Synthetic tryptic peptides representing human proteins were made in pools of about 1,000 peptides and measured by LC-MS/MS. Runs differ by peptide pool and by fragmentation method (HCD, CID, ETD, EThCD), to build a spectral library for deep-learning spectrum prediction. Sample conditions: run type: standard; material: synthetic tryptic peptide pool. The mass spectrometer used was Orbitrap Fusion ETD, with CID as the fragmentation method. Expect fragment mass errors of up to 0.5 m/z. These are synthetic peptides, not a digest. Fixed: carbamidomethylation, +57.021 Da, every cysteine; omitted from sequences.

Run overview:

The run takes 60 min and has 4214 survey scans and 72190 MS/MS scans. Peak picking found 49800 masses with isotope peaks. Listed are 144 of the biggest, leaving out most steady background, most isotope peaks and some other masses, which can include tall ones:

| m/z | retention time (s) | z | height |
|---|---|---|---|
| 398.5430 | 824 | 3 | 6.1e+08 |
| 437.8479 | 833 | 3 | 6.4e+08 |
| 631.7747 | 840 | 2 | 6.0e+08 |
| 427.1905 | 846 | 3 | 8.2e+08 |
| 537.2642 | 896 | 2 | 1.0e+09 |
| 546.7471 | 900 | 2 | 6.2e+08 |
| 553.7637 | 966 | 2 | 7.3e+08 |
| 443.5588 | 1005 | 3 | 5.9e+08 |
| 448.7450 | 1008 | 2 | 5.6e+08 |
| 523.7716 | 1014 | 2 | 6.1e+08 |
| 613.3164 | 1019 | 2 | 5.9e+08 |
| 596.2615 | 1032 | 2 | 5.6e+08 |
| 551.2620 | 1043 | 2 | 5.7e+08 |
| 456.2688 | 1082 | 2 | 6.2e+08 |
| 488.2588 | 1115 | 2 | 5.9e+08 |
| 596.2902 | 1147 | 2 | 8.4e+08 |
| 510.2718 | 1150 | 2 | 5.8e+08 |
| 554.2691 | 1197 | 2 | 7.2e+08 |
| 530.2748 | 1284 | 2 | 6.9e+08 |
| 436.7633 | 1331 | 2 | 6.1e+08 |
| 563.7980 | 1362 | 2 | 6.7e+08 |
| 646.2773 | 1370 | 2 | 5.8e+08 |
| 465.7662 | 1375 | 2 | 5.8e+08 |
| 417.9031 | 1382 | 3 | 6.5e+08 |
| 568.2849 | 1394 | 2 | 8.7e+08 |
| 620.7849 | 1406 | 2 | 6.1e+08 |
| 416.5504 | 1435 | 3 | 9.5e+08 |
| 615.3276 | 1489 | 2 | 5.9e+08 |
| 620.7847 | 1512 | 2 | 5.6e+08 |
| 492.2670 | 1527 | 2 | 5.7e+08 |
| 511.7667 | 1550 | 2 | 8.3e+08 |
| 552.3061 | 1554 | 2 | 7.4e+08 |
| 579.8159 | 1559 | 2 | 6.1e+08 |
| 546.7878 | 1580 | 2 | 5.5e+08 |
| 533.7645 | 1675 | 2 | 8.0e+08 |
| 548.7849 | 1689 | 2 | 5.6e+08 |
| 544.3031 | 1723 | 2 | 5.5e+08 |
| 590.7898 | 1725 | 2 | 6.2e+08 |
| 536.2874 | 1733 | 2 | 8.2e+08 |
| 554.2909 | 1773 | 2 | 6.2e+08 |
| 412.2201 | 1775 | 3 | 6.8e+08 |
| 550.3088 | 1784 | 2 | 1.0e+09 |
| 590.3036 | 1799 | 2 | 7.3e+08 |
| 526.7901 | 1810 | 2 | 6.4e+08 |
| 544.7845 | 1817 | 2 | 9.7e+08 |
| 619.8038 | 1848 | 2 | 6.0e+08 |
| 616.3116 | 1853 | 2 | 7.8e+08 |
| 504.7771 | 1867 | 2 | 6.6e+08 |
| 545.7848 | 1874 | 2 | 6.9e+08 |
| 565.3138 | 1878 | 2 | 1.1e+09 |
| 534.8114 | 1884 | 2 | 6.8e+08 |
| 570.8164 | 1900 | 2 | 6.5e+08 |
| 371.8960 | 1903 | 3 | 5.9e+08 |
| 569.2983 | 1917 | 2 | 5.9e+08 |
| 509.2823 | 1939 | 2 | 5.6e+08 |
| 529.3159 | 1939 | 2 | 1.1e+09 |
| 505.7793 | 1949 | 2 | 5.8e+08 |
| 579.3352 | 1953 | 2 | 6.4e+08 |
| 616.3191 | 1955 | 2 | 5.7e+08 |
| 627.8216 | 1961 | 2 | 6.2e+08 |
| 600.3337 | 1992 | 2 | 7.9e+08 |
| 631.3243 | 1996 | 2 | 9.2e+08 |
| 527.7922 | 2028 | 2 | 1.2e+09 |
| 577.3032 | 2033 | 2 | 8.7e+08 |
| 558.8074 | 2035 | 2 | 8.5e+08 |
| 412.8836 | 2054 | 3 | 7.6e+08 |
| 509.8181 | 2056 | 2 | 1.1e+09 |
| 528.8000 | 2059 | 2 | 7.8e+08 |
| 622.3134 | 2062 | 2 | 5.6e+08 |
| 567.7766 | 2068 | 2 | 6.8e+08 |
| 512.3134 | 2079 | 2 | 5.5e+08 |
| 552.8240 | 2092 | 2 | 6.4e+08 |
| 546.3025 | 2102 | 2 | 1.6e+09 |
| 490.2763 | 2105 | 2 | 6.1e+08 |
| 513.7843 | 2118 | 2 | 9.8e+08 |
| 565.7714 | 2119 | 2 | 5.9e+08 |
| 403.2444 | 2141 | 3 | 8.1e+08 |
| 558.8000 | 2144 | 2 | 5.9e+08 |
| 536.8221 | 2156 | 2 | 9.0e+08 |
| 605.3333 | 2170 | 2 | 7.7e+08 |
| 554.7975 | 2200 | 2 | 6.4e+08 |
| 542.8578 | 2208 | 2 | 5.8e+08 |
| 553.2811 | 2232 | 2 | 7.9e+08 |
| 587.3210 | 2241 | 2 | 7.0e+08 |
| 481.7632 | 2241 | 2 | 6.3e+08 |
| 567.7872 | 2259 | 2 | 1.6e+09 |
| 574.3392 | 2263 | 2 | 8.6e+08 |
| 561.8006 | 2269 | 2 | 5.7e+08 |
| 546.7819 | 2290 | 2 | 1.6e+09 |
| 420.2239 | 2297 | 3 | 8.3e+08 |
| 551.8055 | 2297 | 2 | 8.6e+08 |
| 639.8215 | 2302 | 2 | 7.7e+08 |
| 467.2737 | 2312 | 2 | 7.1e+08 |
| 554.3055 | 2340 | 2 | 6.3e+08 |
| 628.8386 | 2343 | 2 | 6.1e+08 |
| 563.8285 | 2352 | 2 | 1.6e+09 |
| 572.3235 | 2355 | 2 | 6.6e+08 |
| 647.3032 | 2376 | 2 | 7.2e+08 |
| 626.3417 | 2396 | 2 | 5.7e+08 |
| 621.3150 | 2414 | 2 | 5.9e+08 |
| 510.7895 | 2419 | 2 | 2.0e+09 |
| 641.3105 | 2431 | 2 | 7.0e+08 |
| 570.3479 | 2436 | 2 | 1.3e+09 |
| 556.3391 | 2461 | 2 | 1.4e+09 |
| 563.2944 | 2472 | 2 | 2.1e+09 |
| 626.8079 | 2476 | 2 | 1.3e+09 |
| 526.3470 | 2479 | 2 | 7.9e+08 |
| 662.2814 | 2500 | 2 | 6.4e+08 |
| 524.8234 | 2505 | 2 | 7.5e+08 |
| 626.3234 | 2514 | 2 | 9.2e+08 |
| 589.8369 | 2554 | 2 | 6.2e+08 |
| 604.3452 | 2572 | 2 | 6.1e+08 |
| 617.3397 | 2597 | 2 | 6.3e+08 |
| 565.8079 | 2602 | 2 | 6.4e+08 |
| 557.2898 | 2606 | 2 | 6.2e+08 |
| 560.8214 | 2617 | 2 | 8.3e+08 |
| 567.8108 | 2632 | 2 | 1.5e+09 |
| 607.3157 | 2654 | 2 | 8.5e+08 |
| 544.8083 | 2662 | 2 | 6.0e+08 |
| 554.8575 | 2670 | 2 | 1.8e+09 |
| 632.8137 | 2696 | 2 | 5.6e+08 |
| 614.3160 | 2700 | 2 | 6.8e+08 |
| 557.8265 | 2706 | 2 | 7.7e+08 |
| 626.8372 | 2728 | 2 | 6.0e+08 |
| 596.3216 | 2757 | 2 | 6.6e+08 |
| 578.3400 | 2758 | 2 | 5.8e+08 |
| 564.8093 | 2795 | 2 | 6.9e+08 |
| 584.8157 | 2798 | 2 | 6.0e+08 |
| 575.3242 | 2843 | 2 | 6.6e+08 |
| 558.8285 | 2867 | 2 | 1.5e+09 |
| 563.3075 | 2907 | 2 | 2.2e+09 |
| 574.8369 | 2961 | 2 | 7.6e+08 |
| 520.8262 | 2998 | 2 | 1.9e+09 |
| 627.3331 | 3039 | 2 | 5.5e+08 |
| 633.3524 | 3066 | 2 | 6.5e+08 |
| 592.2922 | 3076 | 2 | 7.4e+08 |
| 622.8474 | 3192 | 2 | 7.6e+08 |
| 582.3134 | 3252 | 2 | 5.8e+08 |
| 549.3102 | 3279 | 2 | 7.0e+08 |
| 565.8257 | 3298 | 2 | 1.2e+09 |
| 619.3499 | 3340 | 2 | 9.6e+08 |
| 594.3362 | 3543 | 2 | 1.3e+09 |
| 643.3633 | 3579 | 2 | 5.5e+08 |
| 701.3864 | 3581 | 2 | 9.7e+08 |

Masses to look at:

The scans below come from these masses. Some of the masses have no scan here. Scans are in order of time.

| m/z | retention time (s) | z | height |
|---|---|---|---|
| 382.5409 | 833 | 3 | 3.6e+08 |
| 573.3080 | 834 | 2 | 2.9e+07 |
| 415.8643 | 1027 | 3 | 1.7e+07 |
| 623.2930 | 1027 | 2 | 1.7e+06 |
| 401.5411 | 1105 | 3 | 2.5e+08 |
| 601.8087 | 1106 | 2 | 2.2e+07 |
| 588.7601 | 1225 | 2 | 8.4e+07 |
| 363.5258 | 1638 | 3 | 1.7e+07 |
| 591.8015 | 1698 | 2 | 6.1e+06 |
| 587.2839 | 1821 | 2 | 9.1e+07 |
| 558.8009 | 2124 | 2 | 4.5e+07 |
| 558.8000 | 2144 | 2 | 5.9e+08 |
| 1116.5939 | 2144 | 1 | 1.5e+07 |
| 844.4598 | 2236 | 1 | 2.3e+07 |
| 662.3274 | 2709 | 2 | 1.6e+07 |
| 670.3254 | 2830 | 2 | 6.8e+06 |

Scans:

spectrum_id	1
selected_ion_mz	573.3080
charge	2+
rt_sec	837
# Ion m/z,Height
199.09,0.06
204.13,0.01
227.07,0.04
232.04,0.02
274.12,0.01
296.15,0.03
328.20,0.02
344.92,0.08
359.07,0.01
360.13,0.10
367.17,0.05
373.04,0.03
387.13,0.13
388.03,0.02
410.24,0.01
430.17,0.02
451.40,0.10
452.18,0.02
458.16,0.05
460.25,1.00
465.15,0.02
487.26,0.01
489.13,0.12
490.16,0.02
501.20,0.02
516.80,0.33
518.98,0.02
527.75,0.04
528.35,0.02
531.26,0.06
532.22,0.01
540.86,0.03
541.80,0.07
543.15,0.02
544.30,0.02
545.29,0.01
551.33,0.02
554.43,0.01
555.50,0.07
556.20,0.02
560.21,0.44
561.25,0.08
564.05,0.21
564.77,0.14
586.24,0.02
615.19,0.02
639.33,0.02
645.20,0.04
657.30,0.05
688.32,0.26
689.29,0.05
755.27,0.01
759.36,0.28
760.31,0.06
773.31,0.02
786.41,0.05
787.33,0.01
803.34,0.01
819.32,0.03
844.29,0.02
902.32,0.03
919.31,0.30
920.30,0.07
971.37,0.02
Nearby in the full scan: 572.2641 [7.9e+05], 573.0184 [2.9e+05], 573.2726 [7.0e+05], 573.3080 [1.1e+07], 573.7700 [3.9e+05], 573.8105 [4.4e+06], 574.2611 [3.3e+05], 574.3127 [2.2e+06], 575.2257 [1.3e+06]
Hits:
- ILCAKAENAR (prob. 0.99)
Annotation: a2+ = 199.09; b2+ = 227.07; y3+ = 360.13; b3+ = 387.13; b3+ isotope = 388.03; y8-H2O++ = 451.40; b4+ = 458.16; y8++ = 460.25; y4+ = 489.13; y4+ isotope = 490.16; y9++ = 516.80; y5+ = 560.21; y5+ isotope = 561.25; parent-H2O++ = 564.05; b6+ = 657.30; y6+ = 688.32; y6+ isotope = 689.29; y7+ = 759.36; y7+ isotope = 760.31; b7+ = 786.41; b7+ isotope = 787.33; y8-NH3+ = 902.32; y8+ = 919.31; y8+ isotope = 920.30; b9+ = 971.37

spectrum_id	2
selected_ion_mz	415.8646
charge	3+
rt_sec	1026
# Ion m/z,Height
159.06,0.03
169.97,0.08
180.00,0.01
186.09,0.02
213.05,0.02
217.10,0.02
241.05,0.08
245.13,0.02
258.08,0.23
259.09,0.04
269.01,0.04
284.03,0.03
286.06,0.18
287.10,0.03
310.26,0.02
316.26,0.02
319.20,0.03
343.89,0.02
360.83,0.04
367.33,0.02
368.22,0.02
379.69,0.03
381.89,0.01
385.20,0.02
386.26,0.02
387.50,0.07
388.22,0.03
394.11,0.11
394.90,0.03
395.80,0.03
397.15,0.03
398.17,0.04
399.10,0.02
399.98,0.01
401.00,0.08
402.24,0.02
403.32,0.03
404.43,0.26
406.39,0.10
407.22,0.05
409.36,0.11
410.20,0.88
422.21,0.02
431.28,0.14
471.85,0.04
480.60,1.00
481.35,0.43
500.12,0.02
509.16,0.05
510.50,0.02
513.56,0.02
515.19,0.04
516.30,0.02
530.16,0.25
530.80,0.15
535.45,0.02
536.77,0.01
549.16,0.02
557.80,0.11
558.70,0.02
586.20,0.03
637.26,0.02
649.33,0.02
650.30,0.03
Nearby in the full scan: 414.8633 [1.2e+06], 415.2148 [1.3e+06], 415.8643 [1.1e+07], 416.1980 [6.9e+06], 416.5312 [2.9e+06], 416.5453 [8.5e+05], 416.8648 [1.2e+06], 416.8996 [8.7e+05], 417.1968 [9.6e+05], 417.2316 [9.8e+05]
Hits:
- WVVSHQSCSR (prob. 0.99)
Annotation: a2+ = 258.08; b2+ = 286.06; y5++ = 319.20; b3+ = 385.20; parent-H2O+++ = 410.20; y7++ = 431.28; y8++ = 480.60; y4+ = 509.16; y9++ = 530.16; y5+ = 637.26

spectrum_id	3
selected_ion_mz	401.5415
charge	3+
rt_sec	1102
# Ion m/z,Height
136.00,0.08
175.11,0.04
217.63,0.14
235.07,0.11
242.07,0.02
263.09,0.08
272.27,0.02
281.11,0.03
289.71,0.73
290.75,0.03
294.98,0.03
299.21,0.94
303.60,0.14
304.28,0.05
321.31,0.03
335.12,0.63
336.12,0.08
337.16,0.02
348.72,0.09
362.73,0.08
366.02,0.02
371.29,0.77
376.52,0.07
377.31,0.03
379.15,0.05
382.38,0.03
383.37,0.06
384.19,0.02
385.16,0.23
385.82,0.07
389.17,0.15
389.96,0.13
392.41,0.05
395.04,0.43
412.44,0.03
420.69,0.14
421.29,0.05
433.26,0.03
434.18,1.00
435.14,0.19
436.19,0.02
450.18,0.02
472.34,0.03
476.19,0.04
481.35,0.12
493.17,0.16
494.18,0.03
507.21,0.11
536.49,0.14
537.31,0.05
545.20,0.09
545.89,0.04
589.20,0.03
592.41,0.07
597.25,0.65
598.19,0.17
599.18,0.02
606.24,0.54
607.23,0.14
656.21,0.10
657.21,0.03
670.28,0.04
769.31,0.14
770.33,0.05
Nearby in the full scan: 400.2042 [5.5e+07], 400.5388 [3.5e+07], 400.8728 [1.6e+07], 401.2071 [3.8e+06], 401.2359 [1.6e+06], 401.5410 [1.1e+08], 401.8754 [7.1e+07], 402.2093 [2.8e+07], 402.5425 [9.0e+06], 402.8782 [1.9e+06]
Hits:
- LQHAGVYVCR (prob. 0.99)
Annotation: imm Y = 136.00; y1+ = 175.11; y3++ = 217.63; b2+ = 242.07; y4++ = 299.21; b6++ = 303.60; y2+ = 335.12; y5++ = 348.72; b3+ = 379.15; b7++ = 385.16; y3+ = 434.18; y3+ isotope = 435.14; b4+ = 450.18; y8++ = 481.35; b5+ = 507.21; y9++ = 545.20; y4+ = 597.25; y4+ isotope = 598.19; b6+ = 606.24; b6+ isotope = 607.23; b7+ = 769.31; b7+ isotope = 770.33

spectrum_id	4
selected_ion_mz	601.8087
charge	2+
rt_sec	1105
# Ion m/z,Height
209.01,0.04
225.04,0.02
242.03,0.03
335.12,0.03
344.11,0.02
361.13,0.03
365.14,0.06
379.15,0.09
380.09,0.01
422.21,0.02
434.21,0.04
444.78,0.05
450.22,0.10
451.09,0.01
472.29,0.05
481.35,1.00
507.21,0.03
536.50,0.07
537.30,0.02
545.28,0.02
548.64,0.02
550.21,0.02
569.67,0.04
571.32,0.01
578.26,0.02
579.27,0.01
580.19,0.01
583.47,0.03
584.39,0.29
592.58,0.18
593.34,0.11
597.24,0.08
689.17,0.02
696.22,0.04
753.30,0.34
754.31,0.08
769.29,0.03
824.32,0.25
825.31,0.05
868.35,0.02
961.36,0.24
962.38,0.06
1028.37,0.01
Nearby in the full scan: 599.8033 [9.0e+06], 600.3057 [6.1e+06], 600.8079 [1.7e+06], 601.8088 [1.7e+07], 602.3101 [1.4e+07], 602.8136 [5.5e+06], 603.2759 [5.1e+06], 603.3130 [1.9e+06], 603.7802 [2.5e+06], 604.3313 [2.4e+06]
The same neutral mass as scan 3, in a different charge state and at about the same time. Recurring here: that scan's b4+, b5+, b7+, y2+, y3+, y4+, y8++ and y9++.
Hits:
- LQHAGVYVCR (prob. 0.99)
Annotation: b2-NH3+ = 225.04; b2+ = 242.03; y2+ = 335.12; b3-H2O+ = 361.13; b3+ = 379.15; b3+ isotope = 380.09; y3+ = 434.21; b4+ = 450.22; b4+ isotope = 451.09; y8++ = 481.35; b5+ = 507.21; y9++ = 545.28; parent-H2O++ = 592.58; y4+ = 597.24; y5+ = 696.22; y6+ = 753.30; y6+ isotope = 754.31; b7+ = 769.29; y7+ = 824.32; y7+ isotope = 825.31; b8+ = 868.35; y8+ = 961.36; y8+ isotope = 962.38

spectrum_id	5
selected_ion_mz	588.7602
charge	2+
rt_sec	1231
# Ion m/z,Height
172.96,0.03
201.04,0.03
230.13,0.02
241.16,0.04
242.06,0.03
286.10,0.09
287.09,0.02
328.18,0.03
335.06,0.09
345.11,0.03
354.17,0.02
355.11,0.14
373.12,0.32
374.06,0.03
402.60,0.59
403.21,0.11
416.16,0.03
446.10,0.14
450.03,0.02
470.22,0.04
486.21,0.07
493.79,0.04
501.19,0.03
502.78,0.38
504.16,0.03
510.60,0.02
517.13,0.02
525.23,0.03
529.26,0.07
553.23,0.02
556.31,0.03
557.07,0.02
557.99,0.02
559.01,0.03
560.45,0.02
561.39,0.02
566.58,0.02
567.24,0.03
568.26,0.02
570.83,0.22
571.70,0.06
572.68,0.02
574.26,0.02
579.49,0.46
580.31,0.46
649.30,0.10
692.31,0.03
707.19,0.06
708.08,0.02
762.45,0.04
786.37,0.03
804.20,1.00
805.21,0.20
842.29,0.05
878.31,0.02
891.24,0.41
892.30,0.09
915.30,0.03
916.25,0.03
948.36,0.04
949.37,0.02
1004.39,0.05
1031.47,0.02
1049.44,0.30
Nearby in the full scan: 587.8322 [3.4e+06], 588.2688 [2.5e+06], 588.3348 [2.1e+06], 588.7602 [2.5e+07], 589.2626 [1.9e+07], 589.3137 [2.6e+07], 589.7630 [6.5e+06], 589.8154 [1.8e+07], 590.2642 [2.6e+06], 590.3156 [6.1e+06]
Hits:
- TALSPPCDCR (prob. 0.99)
Annotation: b2+ = 172.96; b3+ = 286.10; y2+ = 335.06; a4+ = 345.11; y5++ = 354.17; b4-H2O+ = 355.11; b4+ = 373.12; b4+ isotope = 374.06; y6++ = 402.60; y7++ = 446.10; y3+ = 450.03; b5+ = 470.22; y8++ = 502.78; b6+ = 567.24; parent-H2O++ = 579.49; y5+ = 707.19; y5+ isotope = 708.08; y6+ = 804.20; y6+ isotope = 805.21; b8+ = 842.29; y7+ = 891.24; y7+ isotope = 892.30; y8+ = 1004.39

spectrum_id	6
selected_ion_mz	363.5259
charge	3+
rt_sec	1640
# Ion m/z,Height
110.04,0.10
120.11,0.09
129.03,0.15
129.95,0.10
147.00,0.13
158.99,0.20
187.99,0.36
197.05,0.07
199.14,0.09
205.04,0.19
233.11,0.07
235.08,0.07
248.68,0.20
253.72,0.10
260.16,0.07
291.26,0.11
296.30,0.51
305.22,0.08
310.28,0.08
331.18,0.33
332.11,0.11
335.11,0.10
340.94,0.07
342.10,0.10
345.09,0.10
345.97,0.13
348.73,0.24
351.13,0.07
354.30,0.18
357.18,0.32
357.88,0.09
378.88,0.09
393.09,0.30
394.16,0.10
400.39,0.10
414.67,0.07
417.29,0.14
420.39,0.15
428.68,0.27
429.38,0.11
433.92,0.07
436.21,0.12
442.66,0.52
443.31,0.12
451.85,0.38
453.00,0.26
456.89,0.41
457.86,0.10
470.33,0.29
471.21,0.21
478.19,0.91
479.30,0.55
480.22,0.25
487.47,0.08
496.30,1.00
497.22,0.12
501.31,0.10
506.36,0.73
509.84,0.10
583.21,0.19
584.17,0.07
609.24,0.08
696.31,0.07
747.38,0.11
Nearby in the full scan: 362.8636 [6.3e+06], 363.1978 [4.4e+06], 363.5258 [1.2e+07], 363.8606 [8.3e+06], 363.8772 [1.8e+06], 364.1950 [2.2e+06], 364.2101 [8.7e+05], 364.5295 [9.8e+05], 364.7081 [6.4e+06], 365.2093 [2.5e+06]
Hits:
- QPRNSMINK as its M+1 isotope (prob. 0.35)
- ELDWSTPLK (prob. 0.05)
- other (prob. 0.60)
More than one sequence is compatible with the scan.
Annotation under the best match: y1+ = 147.00; b4++ = 248.68; b6++ = 357.88; b7++ = 414.67; b4+ = 496.30; b4+ isotope = 497.22; b5+ = 583.21; b5+ isotope = 584.17; b6-H2O+ = 696.31

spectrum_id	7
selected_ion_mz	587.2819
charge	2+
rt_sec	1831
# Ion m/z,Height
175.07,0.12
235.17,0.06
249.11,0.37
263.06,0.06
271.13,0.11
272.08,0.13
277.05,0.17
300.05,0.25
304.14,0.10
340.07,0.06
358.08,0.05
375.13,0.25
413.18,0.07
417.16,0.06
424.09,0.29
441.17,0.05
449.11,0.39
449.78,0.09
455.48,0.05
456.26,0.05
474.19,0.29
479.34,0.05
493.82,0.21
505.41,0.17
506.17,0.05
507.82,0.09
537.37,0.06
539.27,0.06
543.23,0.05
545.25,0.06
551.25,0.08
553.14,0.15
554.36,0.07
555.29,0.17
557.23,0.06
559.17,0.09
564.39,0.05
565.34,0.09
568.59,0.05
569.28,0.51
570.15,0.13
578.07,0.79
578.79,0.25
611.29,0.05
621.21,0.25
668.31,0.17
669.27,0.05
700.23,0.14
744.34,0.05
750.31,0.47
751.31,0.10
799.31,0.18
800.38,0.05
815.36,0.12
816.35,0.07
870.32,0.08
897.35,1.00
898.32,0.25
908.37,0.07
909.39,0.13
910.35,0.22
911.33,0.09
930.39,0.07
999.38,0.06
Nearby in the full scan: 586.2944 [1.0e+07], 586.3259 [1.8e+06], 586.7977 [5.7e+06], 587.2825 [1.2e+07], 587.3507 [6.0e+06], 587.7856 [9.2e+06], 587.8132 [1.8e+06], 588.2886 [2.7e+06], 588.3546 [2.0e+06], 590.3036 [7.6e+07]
Hits: unidentified

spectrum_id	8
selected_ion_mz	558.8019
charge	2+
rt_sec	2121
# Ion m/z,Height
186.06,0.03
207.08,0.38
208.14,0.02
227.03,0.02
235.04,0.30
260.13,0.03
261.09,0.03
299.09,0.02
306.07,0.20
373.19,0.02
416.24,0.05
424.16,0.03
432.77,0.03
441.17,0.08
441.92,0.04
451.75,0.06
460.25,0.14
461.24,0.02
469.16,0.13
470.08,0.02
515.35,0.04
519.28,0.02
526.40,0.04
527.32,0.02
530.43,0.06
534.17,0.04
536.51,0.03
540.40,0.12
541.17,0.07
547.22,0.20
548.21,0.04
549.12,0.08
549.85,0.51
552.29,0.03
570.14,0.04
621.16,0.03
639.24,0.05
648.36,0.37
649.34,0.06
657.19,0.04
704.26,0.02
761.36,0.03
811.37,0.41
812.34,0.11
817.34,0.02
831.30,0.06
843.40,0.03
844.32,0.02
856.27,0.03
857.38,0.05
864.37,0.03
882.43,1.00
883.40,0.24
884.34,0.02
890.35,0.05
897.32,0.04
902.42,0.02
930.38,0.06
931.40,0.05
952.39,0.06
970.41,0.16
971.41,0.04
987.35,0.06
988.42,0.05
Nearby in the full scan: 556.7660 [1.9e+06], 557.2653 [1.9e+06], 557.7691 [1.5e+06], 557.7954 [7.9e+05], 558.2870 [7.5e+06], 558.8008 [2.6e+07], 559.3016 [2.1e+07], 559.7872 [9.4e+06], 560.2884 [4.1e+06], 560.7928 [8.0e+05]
Hits:
- SFAYTSSLIK (prob. 0.99)
Annotation: a2+ = 207.08; b2+ = 235.04; y2+ = 260.13; b3+ = 306.07; y3+ = 373.19; a4+ = 441.17; y4+ = 460.25; y4+ isotope = 461.24; b4+ = 469.16; b4+ isotope = 470.08; y5+ = 547.22; y5+ isotope = 548.21; parent-H2O++ = 549.85; b5+ = 570.14; b6-H2O+ = 639.24; y6+ = 648.36; y6+ isotope = 649.34; b6+ = 657.19; y7+ = 811.37; y7+ isotope = 812.34; b8+ = 857.38; y8-H2O+ = 864.37; y8+ = 882.43; y8+ isotope = 883.40; b9-H2O+ = 952.39; b9+ = 970.41; b9+ isotope = 971.41

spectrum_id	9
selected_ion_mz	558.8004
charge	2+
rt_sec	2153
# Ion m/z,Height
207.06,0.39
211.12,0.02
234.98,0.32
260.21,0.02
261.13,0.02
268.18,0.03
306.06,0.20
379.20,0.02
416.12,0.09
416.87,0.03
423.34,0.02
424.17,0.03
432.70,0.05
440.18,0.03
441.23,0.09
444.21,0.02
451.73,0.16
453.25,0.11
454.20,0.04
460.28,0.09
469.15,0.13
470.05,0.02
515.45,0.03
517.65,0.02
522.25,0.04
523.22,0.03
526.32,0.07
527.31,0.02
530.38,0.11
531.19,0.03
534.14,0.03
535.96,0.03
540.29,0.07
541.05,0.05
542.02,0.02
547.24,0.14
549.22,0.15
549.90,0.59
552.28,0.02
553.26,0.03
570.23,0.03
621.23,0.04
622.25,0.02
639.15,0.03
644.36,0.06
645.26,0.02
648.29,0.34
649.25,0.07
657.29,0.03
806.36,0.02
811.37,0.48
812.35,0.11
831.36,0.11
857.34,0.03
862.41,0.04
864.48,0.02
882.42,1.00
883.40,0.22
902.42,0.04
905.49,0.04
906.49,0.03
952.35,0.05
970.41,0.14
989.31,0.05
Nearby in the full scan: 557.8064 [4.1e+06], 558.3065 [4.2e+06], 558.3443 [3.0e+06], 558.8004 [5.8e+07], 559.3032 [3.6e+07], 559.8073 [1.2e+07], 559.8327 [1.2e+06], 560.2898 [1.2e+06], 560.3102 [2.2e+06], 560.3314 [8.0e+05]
The same precursor as scan 8. Recurring here: scan 8's b8+, b9+, y2+, y4+, y5+, y6+, y7+ and y8+.
Hits:
- SFAYTSSLIK (prob. 0.99)
Annotation: a2+ = 207.06; b2+ = 234.98; y2+ = 260.21; b3+ = 306.06; a4+ = 441.23; y4+ = 460.28; b4+ = 469.15; b4+ isotope = 470.05; y5+ = 547.24; parent-H2O++ = 549.90; b5+ = 570.23; b6-H2O+ = 639.15; y6+ = 648.29; y6+ isotope = 649.25; b6+ = 657.29; y7+ = 811.37; y7+ isotope = 812.35; b8+ = 857.34; y8-H2O+ = 864.48; y8+ = 882.42; y8+ isotope = 883.40; b9-H2O+ = 952.35; b9+ = 970.41

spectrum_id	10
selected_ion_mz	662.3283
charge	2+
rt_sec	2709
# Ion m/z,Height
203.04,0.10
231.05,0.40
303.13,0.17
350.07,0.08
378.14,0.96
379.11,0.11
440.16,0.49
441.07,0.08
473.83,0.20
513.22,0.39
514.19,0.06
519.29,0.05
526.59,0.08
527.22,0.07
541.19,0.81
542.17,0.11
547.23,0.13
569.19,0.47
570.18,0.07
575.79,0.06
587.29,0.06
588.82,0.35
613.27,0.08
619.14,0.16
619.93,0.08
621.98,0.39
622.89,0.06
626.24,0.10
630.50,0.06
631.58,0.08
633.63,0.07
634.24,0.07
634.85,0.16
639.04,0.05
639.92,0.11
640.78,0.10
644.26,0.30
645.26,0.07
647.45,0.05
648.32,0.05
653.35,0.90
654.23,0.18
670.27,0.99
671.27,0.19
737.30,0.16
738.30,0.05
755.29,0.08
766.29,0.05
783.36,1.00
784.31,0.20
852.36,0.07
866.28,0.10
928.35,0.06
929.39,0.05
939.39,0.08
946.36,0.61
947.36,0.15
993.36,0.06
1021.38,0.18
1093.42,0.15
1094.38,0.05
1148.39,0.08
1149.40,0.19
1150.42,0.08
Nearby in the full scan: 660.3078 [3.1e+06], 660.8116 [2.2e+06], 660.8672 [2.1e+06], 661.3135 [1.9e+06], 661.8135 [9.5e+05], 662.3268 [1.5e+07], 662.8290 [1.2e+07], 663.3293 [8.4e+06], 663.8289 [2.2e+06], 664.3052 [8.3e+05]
Hits:
- [Delta:H(2)C(2)]-FGFYLTEHQR (prob. 0.90)
Annotation: a2+ = 203.04; b2+ = 231.05; y2+ = 303.13; a3+ = 350.07; b3+ = 378.14; b3+ isotope = 379.11; y3+ = 440.16; y3+ isotope = 441.07; y7++ = 473.83; a4+ = 513.22; b4+ = 541.19; b4+ isotope = 542.17; y8++ = 547.23; y4+ = 569.19; y4+ isotope = 570.18; a5+ = 626.24; parent-H2O++ = 653.35; y5+ = 670.27; y5+ isotope = 671.27; b6-H2O+ = 737.30; b6+ = 755.29; y6-NH3+ = 766.29; y6+ = 783.36; y6+ isotope = 784.31; b7-H2O+ = 866.28; y7-H2O+ = 928.35; y7+ = 946.36; y7+ isotope = 947.36; a8+ = 993.36; b8+ = 1021.38; y8+ = 1093.42; y8+ isotope = 1094.38; b9+ = 1149.40

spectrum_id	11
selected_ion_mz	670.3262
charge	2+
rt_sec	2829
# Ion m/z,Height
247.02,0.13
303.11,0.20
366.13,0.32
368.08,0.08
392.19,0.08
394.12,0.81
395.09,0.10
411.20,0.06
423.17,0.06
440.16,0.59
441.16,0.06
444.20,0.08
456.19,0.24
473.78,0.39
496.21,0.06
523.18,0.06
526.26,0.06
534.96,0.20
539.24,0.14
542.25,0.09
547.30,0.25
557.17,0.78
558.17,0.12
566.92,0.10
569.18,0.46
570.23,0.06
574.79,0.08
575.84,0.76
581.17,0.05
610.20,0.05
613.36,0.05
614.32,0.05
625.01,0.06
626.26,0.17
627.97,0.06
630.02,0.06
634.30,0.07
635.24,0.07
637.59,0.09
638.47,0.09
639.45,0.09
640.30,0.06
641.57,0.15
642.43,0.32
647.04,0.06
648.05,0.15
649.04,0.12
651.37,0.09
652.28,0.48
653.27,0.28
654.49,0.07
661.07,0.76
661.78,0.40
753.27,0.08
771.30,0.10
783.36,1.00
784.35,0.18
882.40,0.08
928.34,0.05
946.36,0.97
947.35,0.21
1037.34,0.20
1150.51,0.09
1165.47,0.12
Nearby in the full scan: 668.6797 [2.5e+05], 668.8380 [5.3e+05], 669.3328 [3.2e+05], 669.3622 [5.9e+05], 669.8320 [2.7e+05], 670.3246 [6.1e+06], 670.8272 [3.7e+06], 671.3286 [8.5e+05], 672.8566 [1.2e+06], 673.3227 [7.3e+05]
Compared with scan 10, this peptide measures about 16.00 Da heavier. Shared peaks include scan 10's y2+, y3+, y4+, y6+, y7+, y7++ and y8++. Shifted by that mass: that scan's b2+ to 247.02, b3+ to 394.12, b4+ to 557.17, b6+ to 771.30, b8+ to 1037.34.
Hits:
- [Acetyl]-FGFYLTEHQR (prob. 0.90)
Annotation: b2+ = 247.02; y2+ = 303.11; a3+ = 366.13; y6++ = 392.19; b3+ = 394.12; b3+ isotope = 395.09; y3-NH3+ = 423.17; y3+ = 440.16; y3+ isotope = 441.16; y7++ = 473.78; b4-H2O+ = 539.24; y8++ = 547.30; b4+ = 557.17; b4+ isotope = 558.17; y4+ = 569.18; y4+ isotope = 570.23; y9++ = 575.84; b5-H2O+ = 652.28; parent-H2O++ = 661.07; b6-H2O+ = 753.27; b6+ = 771.30; y6+ = 783.36; y6+ isotope = 784.35; b7-H2O+ = 882.40; y7-H2O+ = 928.34; y7+ = 946.36; y7+ isotope = 947.35; b8+ = 1037.34; y9+ = 1150.51; b9+ = 1165.47

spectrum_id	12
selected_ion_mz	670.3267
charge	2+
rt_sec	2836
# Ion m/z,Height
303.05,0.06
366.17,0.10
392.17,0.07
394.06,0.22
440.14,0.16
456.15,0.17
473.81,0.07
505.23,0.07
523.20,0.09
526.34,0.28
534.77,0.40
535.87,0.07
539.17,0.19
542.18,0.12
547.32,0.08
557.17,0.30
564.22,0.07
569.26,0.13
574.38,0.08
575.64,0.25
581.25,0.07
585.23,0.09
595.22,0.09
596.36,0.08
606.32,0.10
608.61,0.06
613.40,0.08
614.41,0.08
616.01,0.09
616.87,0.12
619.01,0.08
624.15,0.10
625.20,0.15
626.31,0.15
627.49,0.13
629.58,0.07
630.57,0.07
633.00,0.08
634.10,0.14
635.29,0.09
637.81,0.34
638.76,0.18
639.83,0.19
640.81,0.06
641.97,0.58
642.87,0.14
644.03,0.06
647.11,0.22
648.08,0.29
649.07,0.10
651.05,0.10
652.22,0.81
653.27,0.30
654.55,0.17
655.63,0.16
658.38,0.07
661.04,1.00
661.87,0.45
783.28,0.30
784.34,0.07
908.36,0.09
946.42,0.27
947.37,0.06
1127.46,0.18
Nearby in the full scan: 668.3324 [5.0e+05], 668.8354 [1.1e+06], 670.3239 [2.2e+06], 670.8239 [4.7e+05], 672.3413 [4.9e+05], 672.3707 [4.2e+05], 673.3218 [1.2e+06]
The same precursor as scan 11 and at about the same time. Recurring here: scan 11's y2+, y3+, y4+, y6+, y6++, y7+, y7++ and y8++.
Hits:
- [Acetyl]-FGFYLTEHQR (prob. 0.85)
- other (prob. 0.15)
Annotation: y2+ = 303.05; a3+ = 366.17; y6++ = 392.17; b3+ = 394.06; y3+ = 440.14; y7++ = 473.81; b4-H2O+ = 539.17; y8++ = 547.32; b4+ = 557.17; y4+ = 569.26; b5-H2O+ = 652.22; b5-H2O+ isotope = 653.27; parent-H2O++ = 661.04; y6+ = 783.28; y6+ isotope = 784.34; y7+ = 946.42; y7+ isotope = 947.37

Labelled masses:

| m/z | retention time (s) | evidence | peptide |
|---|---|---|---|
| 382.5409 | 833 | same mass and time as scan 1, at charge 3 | ILCAKAENAR |
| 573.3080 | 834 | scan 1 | ILCAKAENAR |
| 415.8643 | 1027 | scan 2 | WVVSHQSCSR |
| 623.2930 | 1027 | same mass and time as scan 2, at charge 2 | WVVSHQSCSR |
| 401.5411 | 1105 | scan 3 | LQHAGVYVCR |
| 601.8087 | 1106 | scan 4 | LQHAGVYVCR |
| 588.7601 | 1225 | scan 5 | TALSPPCDCR |
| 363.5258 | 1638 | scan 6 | QPRNSMINK as its M+1 isotope (only a guess) |
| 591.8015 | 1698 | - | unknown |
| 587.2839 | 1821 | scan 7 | unknown |
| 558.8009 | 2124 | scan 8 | SFAYTSSLIK |
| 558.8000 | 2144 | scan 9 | SFAYTSSLIK |
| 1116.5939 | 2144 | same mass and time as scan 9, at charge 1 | SFAYTSSLIK |
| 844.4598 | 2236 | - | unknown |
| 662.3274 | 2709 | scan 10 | [Delta:H(2)C(2)]-FGFYLTEHQR |
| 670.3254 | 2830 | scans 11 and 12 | [Acetyl]-FGFYLTEHQR |